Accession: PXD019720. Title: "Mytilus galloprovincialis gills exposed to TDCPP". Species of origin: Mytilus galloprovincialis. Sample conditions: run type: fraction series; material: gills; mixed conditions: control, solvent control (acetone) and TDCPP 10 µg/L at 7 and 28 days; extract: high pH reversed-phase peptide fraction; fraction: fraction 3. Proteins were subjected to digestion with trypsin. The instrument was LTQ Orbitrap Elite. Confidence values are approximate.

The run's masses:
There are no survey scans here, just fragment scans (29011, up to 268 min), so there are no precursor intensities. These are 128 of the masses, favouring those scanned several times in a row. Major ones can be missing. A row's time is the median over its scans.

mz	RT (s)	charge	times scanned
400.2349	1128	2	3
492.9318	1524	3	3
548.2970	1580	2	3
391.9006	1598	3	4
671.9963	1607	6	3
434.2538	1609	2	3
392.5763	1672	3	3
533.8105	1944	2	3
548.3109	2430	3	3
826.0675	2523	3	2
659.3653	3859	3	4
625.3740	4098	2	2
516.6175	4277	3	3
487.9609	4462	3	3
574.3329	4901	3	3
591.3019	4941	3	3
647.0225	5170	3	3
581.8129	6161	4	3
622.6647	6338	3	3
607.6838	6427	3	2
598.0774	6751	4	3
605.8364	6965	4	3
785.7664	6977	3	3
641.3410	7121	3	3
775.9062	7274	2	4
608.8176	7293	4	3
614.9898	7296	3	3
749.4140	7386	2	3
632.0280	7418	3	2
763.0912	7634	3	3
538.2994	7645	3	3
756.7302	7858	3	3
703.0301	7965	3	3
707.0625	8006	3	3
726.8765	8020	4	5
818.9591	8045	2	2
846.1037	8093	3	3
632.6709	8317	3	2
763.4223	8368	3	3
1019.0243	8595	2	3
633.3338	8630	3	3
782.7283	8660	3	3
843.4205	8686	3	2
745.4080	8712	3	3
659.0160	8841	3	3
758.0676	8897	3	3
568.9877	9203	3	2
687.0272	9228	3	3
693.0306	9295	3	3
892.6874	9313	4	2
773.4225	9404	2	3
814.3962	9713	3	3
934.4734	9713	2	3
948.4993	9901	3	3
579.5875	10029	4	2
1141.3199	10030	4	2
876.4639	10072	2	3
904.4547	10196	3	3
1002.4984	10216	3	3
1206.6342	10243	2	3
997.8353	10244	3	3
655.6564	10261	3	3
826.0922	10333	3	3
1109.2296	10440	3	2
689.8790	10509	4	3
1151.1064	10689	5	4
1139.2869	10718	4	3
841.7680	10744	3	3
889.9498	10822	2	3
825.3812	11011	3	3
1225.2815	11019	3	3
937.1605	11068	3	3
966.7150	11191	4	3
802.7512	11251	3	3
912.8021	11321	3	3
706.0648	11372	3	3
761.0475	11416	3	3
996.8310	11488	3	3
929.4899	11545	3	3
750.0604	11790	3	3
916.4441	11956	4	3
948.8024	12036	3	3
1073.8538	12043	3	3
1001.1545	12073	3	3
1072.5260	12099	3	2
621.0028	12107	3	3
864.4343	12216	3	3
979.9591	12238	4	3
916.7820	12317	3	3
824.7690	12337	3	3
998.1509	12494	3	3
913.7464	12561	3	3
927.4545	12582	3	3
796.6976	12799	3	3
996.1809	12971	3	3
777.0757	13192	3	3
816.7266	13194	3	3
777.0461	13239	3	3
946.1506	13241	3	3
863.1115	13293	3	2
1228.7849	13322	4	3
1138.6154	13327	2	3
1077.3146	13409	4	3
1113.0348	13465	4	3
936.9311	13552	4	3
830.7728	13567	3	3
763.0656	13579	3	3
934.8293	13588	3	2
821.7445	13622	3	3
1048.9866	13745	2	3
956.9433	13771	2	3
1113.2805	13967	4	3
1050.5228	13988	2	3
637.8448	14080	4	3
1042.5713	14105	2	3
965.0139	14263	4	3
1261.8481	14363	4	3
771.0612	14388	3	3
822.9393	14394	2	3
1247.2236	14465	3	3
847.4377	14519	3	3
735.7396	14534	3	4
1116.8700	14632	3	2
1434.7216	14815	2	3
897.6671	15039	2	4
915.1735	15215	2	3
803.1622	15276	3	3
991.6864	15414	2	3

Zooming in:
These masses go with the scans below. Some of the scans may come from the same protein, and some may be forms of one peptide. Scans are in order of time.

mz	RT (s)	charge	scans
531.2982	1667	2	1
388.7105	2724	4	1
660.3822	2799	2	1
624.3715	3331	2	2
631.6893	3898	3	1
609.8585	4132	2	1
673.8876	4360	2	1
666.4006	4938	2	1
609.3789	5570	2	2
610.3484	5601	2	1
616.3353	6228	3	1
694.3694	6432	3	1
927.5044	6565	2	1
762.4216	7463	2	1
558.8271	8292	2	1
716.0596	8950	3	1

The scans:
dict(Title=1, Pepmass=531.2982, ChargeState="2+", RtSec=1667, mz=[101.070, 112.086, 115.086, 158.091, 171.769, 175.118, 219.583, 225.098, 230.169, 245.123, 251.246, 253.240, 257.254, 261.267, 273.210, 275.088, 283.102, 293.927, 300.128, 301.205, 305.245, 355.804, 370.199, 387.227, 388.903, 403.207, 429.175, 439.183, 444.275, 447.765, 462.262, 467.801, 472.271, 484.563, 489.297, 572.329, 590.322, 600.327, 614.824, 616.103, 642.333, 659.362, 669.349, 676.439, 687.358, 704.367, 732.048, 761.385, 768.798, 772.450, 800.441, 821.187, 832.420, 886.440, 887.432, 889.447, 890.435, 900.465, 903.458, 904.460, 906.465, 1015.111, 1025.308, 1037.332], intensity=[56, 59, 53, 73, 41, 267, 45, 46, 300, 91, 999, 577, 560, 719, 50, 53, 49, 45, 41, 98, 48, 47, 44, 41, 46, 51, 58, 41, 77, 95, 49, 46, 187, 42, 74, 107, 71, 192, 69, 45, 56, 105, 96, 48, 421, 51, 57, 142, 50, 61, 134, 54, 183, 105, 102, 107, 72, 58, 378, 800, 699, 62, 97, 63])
Top hit: [TMT6plex]-AGNQSLSR
Confidence in the match: 0.99
Competing matches: nothing close
Protein: Centrosomal protein CEP135 (MGAL_10B079780, A0A8B6DNA3)
Marked peaks:
101.070,imm. Q
112.086,imm. R-NH3
158.091,y1-NH3
175.118,y1
230.169,intact tag
245.123,y2-NH3
273.210,a1
300.128,int GNQ
301.205,b1
444.275,a3
462.262,y4
472.271,b3
572.329,a4
590.322,y5
600.327,b4
659.362,a5
669.349,b5-H2O
687.358,b5
704.367,y6
761.385,y7
772.450,a6
800.441,b6

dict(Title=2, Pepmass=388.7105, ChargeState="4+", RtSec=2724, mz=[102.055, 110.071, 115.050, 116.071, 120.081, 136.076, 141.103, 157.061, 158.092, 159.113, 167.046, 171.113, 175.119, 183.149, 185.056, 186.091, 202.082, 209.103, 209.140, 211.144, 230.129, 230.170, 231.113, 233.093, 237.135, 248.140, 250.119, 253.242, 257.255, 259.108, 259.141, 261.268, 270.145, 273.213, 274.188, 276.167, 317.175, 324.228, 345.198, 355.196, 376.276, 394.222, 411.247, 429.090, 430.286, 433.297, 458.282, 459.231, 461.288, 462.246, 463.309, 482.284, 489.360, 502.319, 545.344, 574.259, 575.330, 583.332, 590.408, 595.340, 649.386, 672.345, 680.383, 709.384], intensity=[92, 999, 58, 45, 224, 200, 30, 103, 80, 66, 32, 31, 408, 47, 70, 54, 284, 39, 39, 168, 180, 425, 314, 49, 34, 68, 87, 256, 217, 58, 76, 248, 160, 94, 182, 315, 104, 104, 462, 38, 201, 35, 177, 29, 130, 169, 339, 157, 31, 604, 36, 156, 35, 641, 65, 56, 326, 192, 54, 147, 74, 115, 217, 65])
Top hit: [TMT6plex]-DIHNYPTAHVR
Confidence in the match: 0.99
Competing matches: nothing close
Protein: CUB domain-containing protein (MGAL_10B013814, A0A8B6FQ55)
Marked peaks:
110.071,imm. H
136.076,imm. Y
158.092,y1-NH3
175.119,y1
230.170,intact tag
270.145,int PTA
274.188,y2
345.198,b1
355.196,b4²⁺
394.222,y3-NH3
411.247,y3
430.286,a2
458.282,b2
482.284,y4
583.332,y5
595.340,b3
680.383,y6
709.384,b4

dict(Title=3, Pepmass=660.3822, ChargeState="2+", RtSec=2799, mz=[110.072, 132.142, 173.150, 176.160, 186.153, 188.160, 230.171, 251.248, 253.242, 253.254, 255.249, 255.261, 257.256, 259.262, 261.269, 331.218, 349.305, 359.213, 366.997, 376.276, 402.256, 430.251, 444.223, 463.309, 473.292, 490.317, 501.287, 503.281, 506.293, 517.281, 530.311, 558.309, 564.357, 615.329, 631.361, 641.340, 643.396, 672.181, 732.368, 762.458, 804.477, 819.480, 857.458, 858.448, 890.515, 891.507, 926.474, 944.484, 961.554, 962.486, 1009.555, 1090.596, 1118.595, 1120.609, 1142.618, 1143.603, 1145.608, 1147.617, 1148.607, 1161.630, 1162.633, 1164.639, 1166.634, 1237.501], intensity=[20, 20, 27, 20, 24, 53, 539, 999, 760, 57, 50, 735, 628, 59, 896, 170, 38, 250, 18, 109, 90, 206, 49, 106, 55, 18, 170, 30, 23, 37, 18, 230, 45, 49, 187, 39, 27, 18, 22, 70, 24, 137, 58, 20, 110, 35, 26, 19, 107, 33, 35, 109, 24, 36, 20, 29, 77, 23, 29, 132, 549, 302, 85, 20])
Top hit: [TMT6plex]-EAAGTPTSK[TMT6plex]
Confidence in the match: 0.99
Competing matches: nothing close
Protein: Centrosomal protein CEP135 (MGAL_10B079780, A0A8B6DNA3)
Marked peaks:
230.171,intact tag
331.218,a1
359.213,b1
376.276,y1
402.256,a2
430.251,b2
463.309,y2
473.292,a3
501.287,b3
530.311,a4
558.309,b4
564.357,y3
641.340,b5-H2O
643.396,y4-H2O
762.458,y5
819.480,y6
857.458,b7
890.515,y7
926.474,b8-H2O
944.484,b8
961.554,y8

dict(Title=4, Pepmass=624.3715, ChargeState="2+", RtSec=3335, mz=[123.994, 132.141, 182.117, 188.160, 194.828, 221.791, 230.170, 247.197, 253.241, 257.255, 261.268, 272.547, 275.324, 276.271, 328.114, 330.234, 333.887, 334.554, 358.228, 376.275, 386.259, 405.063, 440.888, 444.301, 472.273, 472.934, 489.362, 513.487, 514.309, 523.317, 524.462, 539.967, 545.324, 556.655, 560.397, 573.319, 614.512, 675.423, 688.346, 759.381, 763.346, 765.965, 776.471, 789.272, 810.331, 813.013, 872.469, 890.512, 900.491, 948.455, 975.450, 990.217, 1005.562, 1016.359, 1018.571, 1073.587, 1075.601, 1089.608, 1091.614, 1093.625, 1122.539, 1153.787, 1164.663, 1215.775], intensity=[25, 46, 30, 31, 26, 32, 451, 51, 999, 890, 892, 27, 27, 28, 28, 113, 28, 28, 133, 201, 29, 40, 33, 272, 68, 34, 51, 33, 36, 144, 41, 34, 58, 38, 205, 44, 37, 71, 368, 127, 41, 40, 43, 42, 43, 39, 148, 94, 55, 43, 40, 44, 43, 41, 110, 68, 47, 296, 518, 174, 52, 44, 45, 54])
Top hit: [TMT6plex]-QNTDAIK[TMT6plex]
Confidence in the match: 0.99
Competing matches: nothing close
Protein: Dynactin 2 (MGAL_10B003874, A0A8B6GFK9)
Marked peaks:
230.170,intact tag
330.234,a1
358.228,b1
376.275,y1
472.273,b2
489.362,y2
545.324,a3
560.397,y3
573.319,b3
675.423,y4
688.346,b4
759.381,b5
776.471,y5
872.469,b6
890.512,y6

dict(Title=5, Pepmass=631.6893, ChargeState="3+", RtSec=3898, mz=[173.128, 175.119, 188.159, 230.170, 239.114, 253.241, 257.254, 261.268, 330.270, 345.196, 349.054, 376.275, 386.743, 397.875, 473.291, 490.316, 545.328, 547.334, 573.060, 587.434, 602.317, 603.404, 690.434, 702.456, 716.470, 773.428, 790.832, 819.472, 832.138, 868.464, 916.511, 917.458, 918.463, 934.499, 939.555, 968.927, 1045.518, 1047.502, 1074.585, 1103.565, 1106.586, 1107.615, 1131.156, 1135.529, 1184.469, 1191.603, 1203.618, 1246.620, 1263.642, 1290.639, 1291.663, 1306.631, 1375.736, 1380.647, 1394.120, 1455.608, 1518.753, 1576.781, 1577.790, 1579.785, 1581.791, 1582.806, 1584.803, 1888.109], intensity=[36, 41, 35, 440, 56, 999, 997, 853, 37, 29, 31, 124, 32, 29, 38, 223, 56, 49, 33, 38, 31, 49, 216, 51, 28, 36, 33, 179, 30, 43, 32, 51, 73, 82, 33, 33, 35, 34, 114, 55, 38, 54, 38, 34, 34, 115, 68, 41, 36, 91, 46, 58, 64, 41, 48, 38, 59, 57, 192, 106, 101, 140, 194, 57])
Top hit: [TMT6plex]-K[TMT6plex]DQEDESLNK[TMT6plex]
Confidence in the match: 0.99
Competing matches: nothing close
Protein: Rho GDP-dissociation inhibitor 3 (MGAL_10B057277, A0A8B6CIZ4)
Marked peaks:
230.170,intact tag
376.275,y1
397.875,y8³⁺
473.291,y2-NH3
490.316,y2
587.434,b1
602.317,b6²⁺
603.404,y3
690.434,y4
702.456,b2
819.472,y5
916.511,y6-H2O
934.499,y6
1045.518,y7-H2O
1074.585,b5
1191.603,y8
1203.618,b6
1290.639,b7
1306.631,y9

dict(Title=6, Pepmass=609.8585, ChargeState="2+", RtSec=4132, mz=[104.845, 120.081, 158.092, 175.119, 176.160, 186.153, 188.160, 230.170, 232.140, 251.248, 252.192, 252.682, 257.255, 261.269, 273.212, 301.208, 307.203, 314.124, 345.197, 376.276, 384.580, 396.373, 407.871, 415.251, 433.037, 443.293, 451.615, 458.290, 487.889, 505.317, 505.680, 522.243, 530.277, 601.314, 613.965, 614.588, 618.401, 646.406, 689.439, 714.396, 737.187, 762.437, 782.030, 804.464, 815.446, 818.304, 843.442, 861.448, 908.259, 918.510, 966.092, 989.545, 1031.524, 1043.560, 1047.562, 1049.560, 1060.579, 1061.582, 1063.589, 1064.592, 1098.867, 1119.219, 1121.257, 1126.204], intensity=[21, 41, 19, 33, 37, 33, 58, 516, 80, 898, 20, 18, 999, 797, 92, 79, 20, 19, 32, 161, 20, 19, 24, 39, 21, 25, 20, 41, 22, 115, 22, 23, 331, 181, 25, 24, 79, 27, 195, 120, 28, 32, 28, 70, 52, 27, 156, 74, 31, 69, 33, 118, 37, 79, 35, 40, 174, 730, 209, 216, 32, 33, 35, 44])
Top hit: [TMT6plex]-ANDALEK[TMT6plex]
Confidence in the match: 0.99
Competing matches: nothing close
Protein: Uncharacterized protein (MGAL_10B088817, A0A8B6HEA1)
Marked peaks:
230.170,intact tag
273.212,a1
301.208,b1
376.276,y1
415.251,b2
505.317,y2
530.277,b3
601.314,b4
618.401,y3
689.439,y4
714.396,b5
804.464,y5
815.446,a6
843.442,b6
918.510,y6

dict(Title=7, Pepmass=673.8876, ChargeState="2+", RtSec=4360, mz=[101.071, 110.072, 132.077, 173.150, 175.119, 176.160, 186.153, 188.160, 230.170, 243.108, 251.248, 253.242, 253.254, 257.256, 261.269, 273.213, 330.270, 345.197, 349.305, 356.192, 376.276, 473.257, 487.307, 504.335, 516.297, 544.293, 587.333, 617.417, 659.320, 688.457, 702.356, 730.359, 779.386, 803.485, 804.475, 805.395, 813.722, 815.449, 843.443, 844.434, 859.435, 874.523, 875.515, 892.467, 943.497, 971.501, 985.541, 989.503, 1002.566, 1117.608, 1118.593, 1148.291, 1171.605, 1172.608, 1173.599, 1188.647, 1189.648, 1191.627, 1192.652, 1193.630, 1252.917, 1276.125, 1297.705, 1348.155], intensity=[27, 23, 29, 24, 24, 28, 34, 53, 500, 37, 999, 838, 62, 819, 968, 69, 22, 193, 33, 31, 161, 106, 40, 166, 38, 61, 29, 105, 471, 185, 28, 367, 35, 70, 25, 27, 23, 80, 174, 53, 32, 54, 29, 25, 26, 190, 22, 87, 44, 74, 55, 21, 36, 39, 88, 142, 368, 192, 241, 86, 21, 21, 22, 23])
Top hit: [TMT6plex]-DQADALQK[TMT6plex]
Confidence in the match: 0.99
Competing matches: nothing close
Protein: Centrosomal protein CEP135 (MGAL_10B079780, A0A8B6DNA3)
Marked peaks:
101.071,imm. Q
230.170,intact tag
345.197,b1
376.276,y1
473.257,b2
487.307,y2-NH3
504.335,y2
516.297,a3
544.293,b3
617.417,y3
659.320,b4
688.457,y4
730.359,b5
803.485,y5
815.449,a6
843.443,b6
874.523,y6
971.501,b7

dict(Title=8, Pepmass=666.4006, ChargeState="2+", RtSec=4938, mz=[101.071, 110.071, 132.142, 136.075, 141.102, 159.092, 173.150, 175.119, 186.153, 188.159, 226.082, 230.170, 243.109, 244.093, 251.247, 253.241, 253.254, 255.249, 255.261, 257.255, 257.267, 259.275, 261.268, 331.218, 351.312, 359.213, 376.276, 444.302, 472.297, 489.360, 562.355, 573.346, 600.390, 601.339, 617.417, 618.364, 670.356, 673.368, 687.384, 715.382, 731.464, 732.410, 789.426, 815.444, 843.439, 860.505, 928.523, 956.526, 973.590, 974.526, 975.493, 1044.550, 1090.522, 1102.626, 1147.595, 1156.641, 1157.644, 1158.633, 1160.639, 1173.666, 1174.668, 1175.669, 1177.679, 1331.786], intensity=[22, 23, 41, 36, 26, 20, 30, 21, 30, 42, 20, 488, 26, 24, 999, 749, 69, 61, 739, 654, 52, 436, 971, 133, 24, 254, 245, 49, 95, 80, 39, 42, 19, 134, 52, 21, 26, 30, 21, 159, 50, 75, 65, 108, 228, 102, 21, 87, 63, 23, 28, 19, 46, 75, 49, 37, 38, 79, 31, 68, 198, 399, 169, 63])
Top hit: [TMT6plex]-EIENQIK[TMT6plex]
Confidence in the match: 0.98
Competing matches: nothing close
Protein: EML-like second beta-propeller domain-containing protein (MGAL_10B092170B, A0A8B6GWZ7)
Marked peaks:
101.071,imm. Q
230.170,intact tag
331.218,a1
359.213,b1
376.276,y1
444.302,a2
472.297,b2
489.360,y2
573.346,a3
600.390,y3-NH3
601.339,b3
617.417,y3
687.384,a4
715.382,b4
731.464,y4
815.444,a5
843.439,b5
860.505,y5
956.526,b6
973.590,y6
1331.786,parent

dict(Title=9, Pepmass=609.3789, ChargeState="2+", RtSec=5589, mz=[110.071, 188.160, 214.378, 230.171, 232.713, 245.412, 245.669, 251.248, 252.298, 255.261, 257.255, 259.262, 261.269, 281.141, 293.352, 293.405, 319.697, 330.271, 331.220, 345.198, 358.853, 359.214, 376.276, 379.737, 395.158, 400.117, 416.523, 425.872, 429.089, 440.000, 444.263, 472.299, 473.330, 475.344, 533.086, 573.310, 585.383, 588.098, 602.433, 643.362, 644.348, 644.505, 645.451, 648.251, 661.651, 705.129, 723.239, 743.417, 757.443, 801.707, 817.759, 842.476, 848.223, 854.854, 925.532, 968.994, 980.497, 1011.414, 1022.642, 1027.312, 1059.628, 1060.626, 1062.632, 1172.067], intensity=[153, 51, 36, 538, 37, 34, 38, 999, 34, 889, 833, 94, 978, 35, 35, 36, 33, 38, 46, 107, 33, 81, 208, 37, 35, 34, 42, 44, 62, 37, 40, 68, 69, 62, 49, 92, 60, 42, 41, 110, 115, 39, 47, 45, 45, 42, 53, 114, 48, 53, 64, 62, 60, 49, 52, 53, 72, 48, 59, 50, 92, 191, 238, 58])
Top hit: [TMT6plex]-DVEAVVK[TMT6plex]
Confidence in the match: 0.90
Competing matches: nothing close
Protein: EML-like second beta-propeller domain-containing protein (MGAL_10B092170B, A0A8B6GWZ7)
Marked peaks:
230.171,intact tag
345.198,b1
376.276,y1
444.263,b2
475.344,y2
573.310,b3
644.348,b4
645.451,y4
743.417,b5
842.476,b6

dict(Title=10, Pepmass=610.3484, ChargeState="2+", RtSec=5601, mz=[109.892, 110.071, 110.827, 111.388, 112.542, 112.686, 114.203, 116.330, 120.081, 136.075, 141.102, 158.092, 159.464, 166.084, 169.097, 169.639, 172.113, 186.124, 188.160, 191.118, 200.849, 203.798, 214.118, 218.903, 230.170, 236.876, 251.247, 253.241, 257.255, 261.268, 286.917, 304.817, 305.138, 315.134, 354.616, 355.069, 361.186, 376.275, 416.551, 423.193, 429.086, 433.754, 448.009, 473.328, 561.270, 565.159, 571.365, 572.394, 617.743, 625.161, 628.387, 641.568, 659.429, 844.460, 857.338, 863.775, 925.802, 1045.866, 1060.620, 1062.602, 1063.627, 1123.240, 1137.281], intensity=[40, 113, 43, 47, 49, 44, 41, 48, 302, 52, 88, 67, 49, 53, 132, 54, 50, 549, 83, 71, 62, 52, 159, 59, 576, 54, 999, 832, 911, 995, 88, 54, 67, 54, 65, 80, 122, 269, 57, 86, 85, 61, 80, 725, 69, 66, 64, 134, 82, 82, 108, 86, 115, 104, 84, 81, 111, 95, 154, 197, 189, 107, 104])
Top hit: NVFAESVPK[TMT6plex]
Confidence in the match: 0.99
Competing matches: nothing close
Protein: Uncharacterized protein (MGAL_10B081893, A0A8B6C383)
Marked peaks:
120.081,imm. F
186.124,a2
214.118,b2
230.170,intact tag
361.186,b3
376.275,y1
473.328,y2
561.270,b5
572.394,y3
659.429,y4

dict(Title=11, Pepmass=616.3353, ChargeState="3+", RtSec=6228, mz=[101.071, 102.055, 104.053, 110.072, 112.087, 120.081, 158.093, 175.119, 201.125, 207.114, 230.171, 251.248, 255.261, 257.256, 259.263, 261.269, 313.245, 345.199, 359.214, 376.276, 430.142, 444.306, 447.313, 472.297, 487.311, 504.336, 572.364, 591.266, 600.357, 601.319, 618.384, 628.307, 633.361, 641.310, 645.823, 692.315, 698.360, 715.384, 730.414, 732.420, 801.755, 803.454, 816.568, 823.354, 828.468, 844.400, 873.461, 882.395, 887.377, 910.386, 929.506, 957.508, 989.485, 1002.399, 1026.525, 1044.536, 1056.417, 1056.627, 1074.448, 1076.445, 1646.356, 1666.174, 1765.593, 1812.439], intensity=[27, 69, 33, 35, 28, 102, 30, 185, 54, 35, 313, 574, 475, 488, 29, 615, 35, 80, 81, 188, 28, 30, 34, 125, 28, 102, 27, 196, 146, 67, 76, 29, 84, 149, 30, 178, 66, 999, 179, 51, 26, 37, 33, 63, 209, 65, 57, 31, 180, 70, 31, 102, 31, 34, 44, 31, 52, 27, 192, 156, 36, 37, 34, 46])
Top hit: [TMT6plex]-ELQDLESANNQK[TMT6plex]
Confidence in the match: 0.99
Competing matches: nothing close
Protein: EML-like second beta-propeller domain-containing protein (MGAL_10B092170B, A0A8B6GWZ7)
Marked peaks:
101.071,imm. Q
102.055,imm. E
230.171,intact tag
359.214,b1
376.276,y1
444.306,a2
472.297,b2
487.311,y2-NH3
504.336,y2
572.364,a3
600.357,b3
618.384,y3
698.360,b4-NH3
715.384,b4
732.420,y4
803.454,y5
828.468,b5
873.461,y6-NH3
957.508,b6
1026.525,b7-H2O
1044.536,b7

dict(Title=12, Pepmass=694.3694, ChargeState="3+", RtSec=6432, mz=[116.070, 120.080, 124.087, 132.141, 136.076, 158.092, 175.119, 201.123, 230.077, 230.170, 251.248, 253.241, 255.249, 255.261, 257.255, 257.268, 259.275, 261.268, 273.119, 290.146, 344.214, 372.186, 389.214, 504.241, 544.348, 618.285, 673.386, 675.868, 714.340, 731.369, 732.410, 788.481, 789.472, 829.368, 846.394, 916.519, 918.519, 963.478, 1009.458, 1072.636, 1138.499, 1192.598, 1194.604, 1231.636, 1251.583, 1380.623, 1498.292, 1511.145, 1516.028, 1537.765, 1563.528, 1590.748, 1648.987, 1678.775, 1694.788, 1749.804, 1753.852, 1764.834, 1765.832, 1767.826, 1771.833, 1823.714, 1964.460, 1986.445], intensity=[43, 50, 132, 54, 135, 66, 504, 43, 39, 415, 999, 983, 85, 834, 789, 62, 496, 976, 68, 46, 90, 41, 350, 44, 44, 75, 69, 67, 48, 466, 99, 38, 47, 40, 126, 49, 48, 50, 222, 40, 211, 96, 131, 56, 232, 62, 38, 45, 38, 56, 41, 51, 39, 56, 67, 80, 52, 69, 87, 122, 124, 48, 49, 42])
Top hit: [TMT6plex]-NK[TMT6plex]ELEYDLNDVDR
Confidence in the match: 0.99
Competing matches: nothing close
Protein: Centrosomal protein CEP135 (MGAL_10B079780, A0A8B6DNA3)
Marked peaks:
136.076,imm. Y
158.092,y1-NH3
175.119,y1
230.170,intact tag
273.119,y2-NH3
290.146,y2
344.214,b1
372.186,y3-NH3
389.214,y3
504.241,y4
618.285,y5
675.868,b7²⁺
714.340,y6-NH3
731.369,y6
732.410,b8²⁺
829.368,y7-NH3
846.394,y7
1009.458,y8
1072.636,b5
1138.499,y9
1251.583,y10
1380.623,y11

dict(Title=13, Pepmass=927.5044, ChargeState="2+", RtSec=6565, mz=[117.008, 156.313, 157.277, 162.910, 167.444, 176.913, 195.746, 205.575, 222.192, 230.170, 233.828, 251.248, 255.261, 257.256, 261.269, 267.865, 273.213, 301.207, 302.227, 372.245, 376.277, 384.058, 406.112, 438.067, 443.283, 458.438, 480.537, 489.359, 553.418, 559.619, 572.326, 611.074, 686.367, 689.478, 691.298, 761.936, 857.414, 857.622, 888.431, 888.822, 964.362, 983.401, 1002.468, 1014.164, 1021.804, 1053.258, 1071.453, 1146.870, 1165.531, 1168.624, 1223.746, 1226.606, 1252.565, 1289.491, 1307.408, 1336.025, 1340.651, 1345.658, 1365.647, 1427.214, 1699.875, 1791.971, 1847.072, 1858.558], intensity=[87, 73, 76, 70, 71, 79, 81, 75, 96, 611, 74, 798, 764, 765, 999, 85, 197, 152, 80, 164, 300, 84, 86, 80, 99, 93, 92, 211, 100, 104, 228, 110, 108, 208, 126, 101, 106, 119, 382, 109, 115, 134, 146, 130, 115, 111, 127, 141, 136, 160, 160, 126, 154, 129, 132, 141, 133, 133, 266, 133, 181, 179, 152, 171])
Top hit: [TMT6plex]-AAAENSDNYSLIK[TMT6plex]
Confidence in the match: 0.99
Competing matches: nothing close
Protein: Uncharacterized protein (MGAL_10B005902, A0A8B6GYD3)
Marked peaks:
230.170,intact tag
273.213,a1
301.207,b1
372.245,b2
376.277,y1
443.283,b3
489.359,y2
572.326,b4
686.367,b5
689.478,y4
888.431,b7
1002.468,b8
1165.531,b9
1252.565,b10
1365.647,b11

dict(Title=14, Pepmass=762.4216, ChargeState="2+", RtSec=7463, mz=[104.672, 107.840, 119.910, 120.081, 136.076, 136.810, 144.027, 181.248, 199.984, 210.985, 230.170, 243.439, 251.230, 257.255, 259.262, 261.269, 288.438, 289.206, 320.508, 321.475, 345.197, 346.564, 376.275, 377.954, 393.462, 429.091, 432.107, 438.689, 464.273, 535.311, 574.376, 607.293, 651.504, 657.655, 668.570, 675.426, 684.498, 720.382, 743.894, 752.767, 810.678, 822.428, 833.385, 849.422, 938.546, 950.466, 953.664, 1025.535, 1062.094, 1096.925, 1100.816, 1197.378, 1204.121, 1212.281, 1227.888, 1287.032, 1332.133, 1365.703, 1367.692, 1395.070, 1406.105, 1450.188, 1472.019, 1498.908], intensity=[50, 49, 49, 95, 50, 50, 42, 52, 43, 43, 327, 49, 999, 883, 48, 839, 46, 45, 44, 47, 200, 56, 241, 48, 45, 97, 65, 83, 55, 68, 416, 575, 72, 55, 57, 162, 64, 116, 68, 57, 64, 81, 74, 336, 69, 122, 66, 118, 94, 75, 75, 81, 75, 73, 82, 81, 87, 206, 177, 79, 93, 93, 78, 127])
Top hit: [TMT6plex]-DFDIETPTK[TMT6plex]
Confidence in the match: 0.99
Competing matches: nothing close
Protein: 5'-nucleotidase (MGAL_10B076097, A0A8B6C013)
Marked peaks:
120.081,imm. F
230.170,intact tag
345.197,b1
376.275,y1
464.273,a2
574.376,y3
607.293,b3
675.426,y4
720.382,b4
849.422,b5
950.466,b6

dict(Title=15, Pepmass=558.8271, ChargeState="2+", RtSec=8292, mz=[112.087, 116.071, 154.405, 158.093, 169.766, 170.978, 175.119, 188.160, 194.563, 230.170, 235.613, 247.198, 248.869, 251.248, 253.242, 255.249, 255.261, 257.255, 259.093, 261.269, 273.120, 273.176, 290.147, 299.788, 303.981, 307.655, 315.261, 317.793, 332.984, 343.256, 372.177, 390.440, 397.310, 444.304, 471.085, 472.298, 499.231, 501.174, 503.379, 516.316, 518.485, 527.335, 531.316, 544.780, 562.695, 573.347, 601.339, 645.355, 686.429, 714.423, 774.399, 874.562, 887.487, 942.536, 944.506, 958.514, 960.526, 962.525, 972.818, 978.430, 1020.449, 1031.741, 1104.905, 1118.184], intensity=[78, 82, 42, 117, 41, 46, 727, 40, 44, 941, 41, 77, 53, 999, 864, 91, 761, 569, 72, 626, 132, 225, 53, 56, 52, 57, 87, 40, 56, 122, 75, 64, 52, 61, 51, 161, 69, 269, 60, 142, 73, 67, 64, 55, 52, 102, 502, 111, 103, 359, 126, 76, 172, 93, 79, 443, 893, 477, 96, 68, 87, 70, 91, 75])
Top hit: [TMT6plex]-LEELLDR
Confidence in the match: 0.98
Competing matches: nothing close
Protein: Centrosomal protein CEP135 (MGAL_10B079780, A0A8B6DNA3)
Marked peaks:
112.087,imm. R-NH3
158.093,y1-NH3
175.119,y1
230.170,intact tag
273.120,y2-NH3
290.147,y2
315.261,a1
343.256,b1
372.177,int EEL
444.304,a2
472.298,b2
516.316,y4
573.347,a3
601.339,b3
645.355,y5
686.429,a4
714.423,b4
774.399,y6
942.536,b6

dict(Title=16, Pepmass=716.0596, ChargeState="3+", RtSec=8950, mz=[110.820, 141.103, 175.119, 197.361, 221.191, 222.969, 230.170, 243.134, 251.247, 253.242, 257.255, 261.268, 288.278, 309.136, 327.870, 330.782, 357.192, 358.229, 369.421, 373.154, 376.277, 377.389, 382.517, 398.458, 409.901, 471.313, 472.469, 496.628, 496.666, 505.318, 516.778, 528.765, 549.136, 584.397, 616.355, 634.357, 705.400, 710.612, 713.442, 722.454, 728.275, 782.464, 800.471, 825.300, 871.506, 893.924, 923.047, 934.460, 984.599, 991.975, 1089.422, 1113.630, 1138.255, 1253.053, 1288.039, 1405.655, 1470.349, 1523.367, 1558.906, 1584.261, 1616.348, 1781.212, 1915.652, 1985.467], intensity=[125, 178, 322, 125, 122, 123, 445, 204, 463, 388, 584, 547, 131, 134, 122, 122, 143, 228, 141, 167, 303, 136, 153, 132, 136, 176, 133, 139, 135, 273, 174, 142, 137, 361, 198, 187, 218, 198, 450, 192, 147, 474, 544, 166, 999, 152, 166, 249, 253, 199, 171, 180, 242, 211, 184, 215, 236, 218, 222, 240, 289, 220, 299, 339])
Top hit: [TMT6plex]-QLLESAIEVDNAEEK[TMT6plex]
Confidence in the match: 0.99
Competing matches: nothing close
Protein: Uncharacterized protein (MGAL_10B088817, A0A8B6HEA1)
Marked peaks:
230.170,intact tag
358.229,b1
376.277,y1
471.313,b2
505.318,y2
584.397,b3
616.355,y3-H2O
634.357,y3
705.400,y4
713.442,b4
782.464,b5-H2O
800.471,b5
871.506,b6
934.460,y6
984.599,b7
1113.630,b8

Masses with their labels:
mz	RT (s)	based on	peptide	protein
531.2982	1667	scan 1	[TMT6plex]-AGNQSLSR	Centrosomal protein CEP135 (A0A8B6DNA3)
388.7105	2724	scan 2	[TMT6plex]-DIHNYPTAHVR	CUB domain-containing protein (A0A8B6FQ55)
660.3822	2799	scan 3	[TMT6plex]-EAAGTPTSK[TMT6plex]	Centrosomal protein CEP135 (A0A8B6DNA3)
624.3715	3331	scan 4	[TMT6plex]-QNTDAIK[TMT6plex]	Dynactin 2 (A0A8B6GFK9)
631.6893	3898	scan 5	[TMT6plex]-K[TMT6plex]DQEDESLNK[TMT6plex]	Rho GDP-dissociation inhibitor 3 (A0A8B6CIZ4)
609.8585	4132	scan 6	[TMT6plex]-ANDALEK[TMT6plex]	Uncharacterized protein (A0A8B6HEA1)
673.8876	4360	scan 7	[TMT6plex]-DQADALQK[TMT6plex]	Centrosomal protein CEP135 (A0A8B6DNA3)
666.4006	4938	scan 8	[TMT6plex]-EIENQIK[TMT6plex]	EML-like second beta-propeller domain-containing protein (A0A8B6GWZ7)
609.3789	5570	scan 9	[TMT6plex]-DVEAVVK[TMT6plex]	EML-like second beta-propeller domain-containing protein (A0A8B6GWZ7)
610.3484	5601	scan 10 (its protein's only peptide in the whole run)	NVFAESVPK[TMT6plex]	Uncharacterized protein (A0A8B6C383) (rests on one peptide)
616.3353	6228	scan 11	[TMT6plex]-ELQDLESANNQK[TMT6plex]	EML-like second beta-propeller domain-containing protein (A0A8B6GWZ7)
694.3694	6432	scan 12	[TMT6plex]-NK[TMT6plex]ELEYDLNDVDR	Centrosomal protein CEP135 (A0A8B6DNA3)
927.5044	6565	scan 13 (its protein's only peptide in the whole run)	[TMT6plex]-AAAENSDNYSLIK[TMT6plex]	Uncharacterized protein (A0A8B6GYD3) (rests on one peptide)
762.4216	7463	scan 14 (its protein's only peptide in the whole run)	[TMT6plex]-DFDIETPTK[TMT6plex]	5'-nucleotidase (A0A8B6C013) (rests on one peptide)
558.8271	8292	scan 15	[TMT6plex]-LEELLDR	Centrosomal protein CEP135 (A0A8B6DNA3)
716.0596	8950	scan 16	[TMT6plex]-QLLESAIEVDNAEEK[TMT6plex]	Uncharacterized protein (A0A8B6HEA1)

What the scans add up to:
- Scans 1, 3, 7, 12 and 15: 5 peptides of Centrosomal protein CEP135 (MGAL_10B079780, A0A8B6DNA3). These scans cover residues 324-336, 382-389, 408-414, 477-484 and 512-520 of its 566 residues.
- Scans 6 and 16: 2 peptides of Uncharacterized protein (MGAL_10B088817, A0A8B6HEA1). These scans cover residues 573-579 and 771-785 of its 1110 residues.
- Scans 8, 9 and 11: 3 peptides of EML-like second beta-propeller domain-containing protein (MGAL_10B092170B, A0A8B6GWZ7). These scans cover residues 812-823, 973-979 and 1081-1087 of its 1274 residues.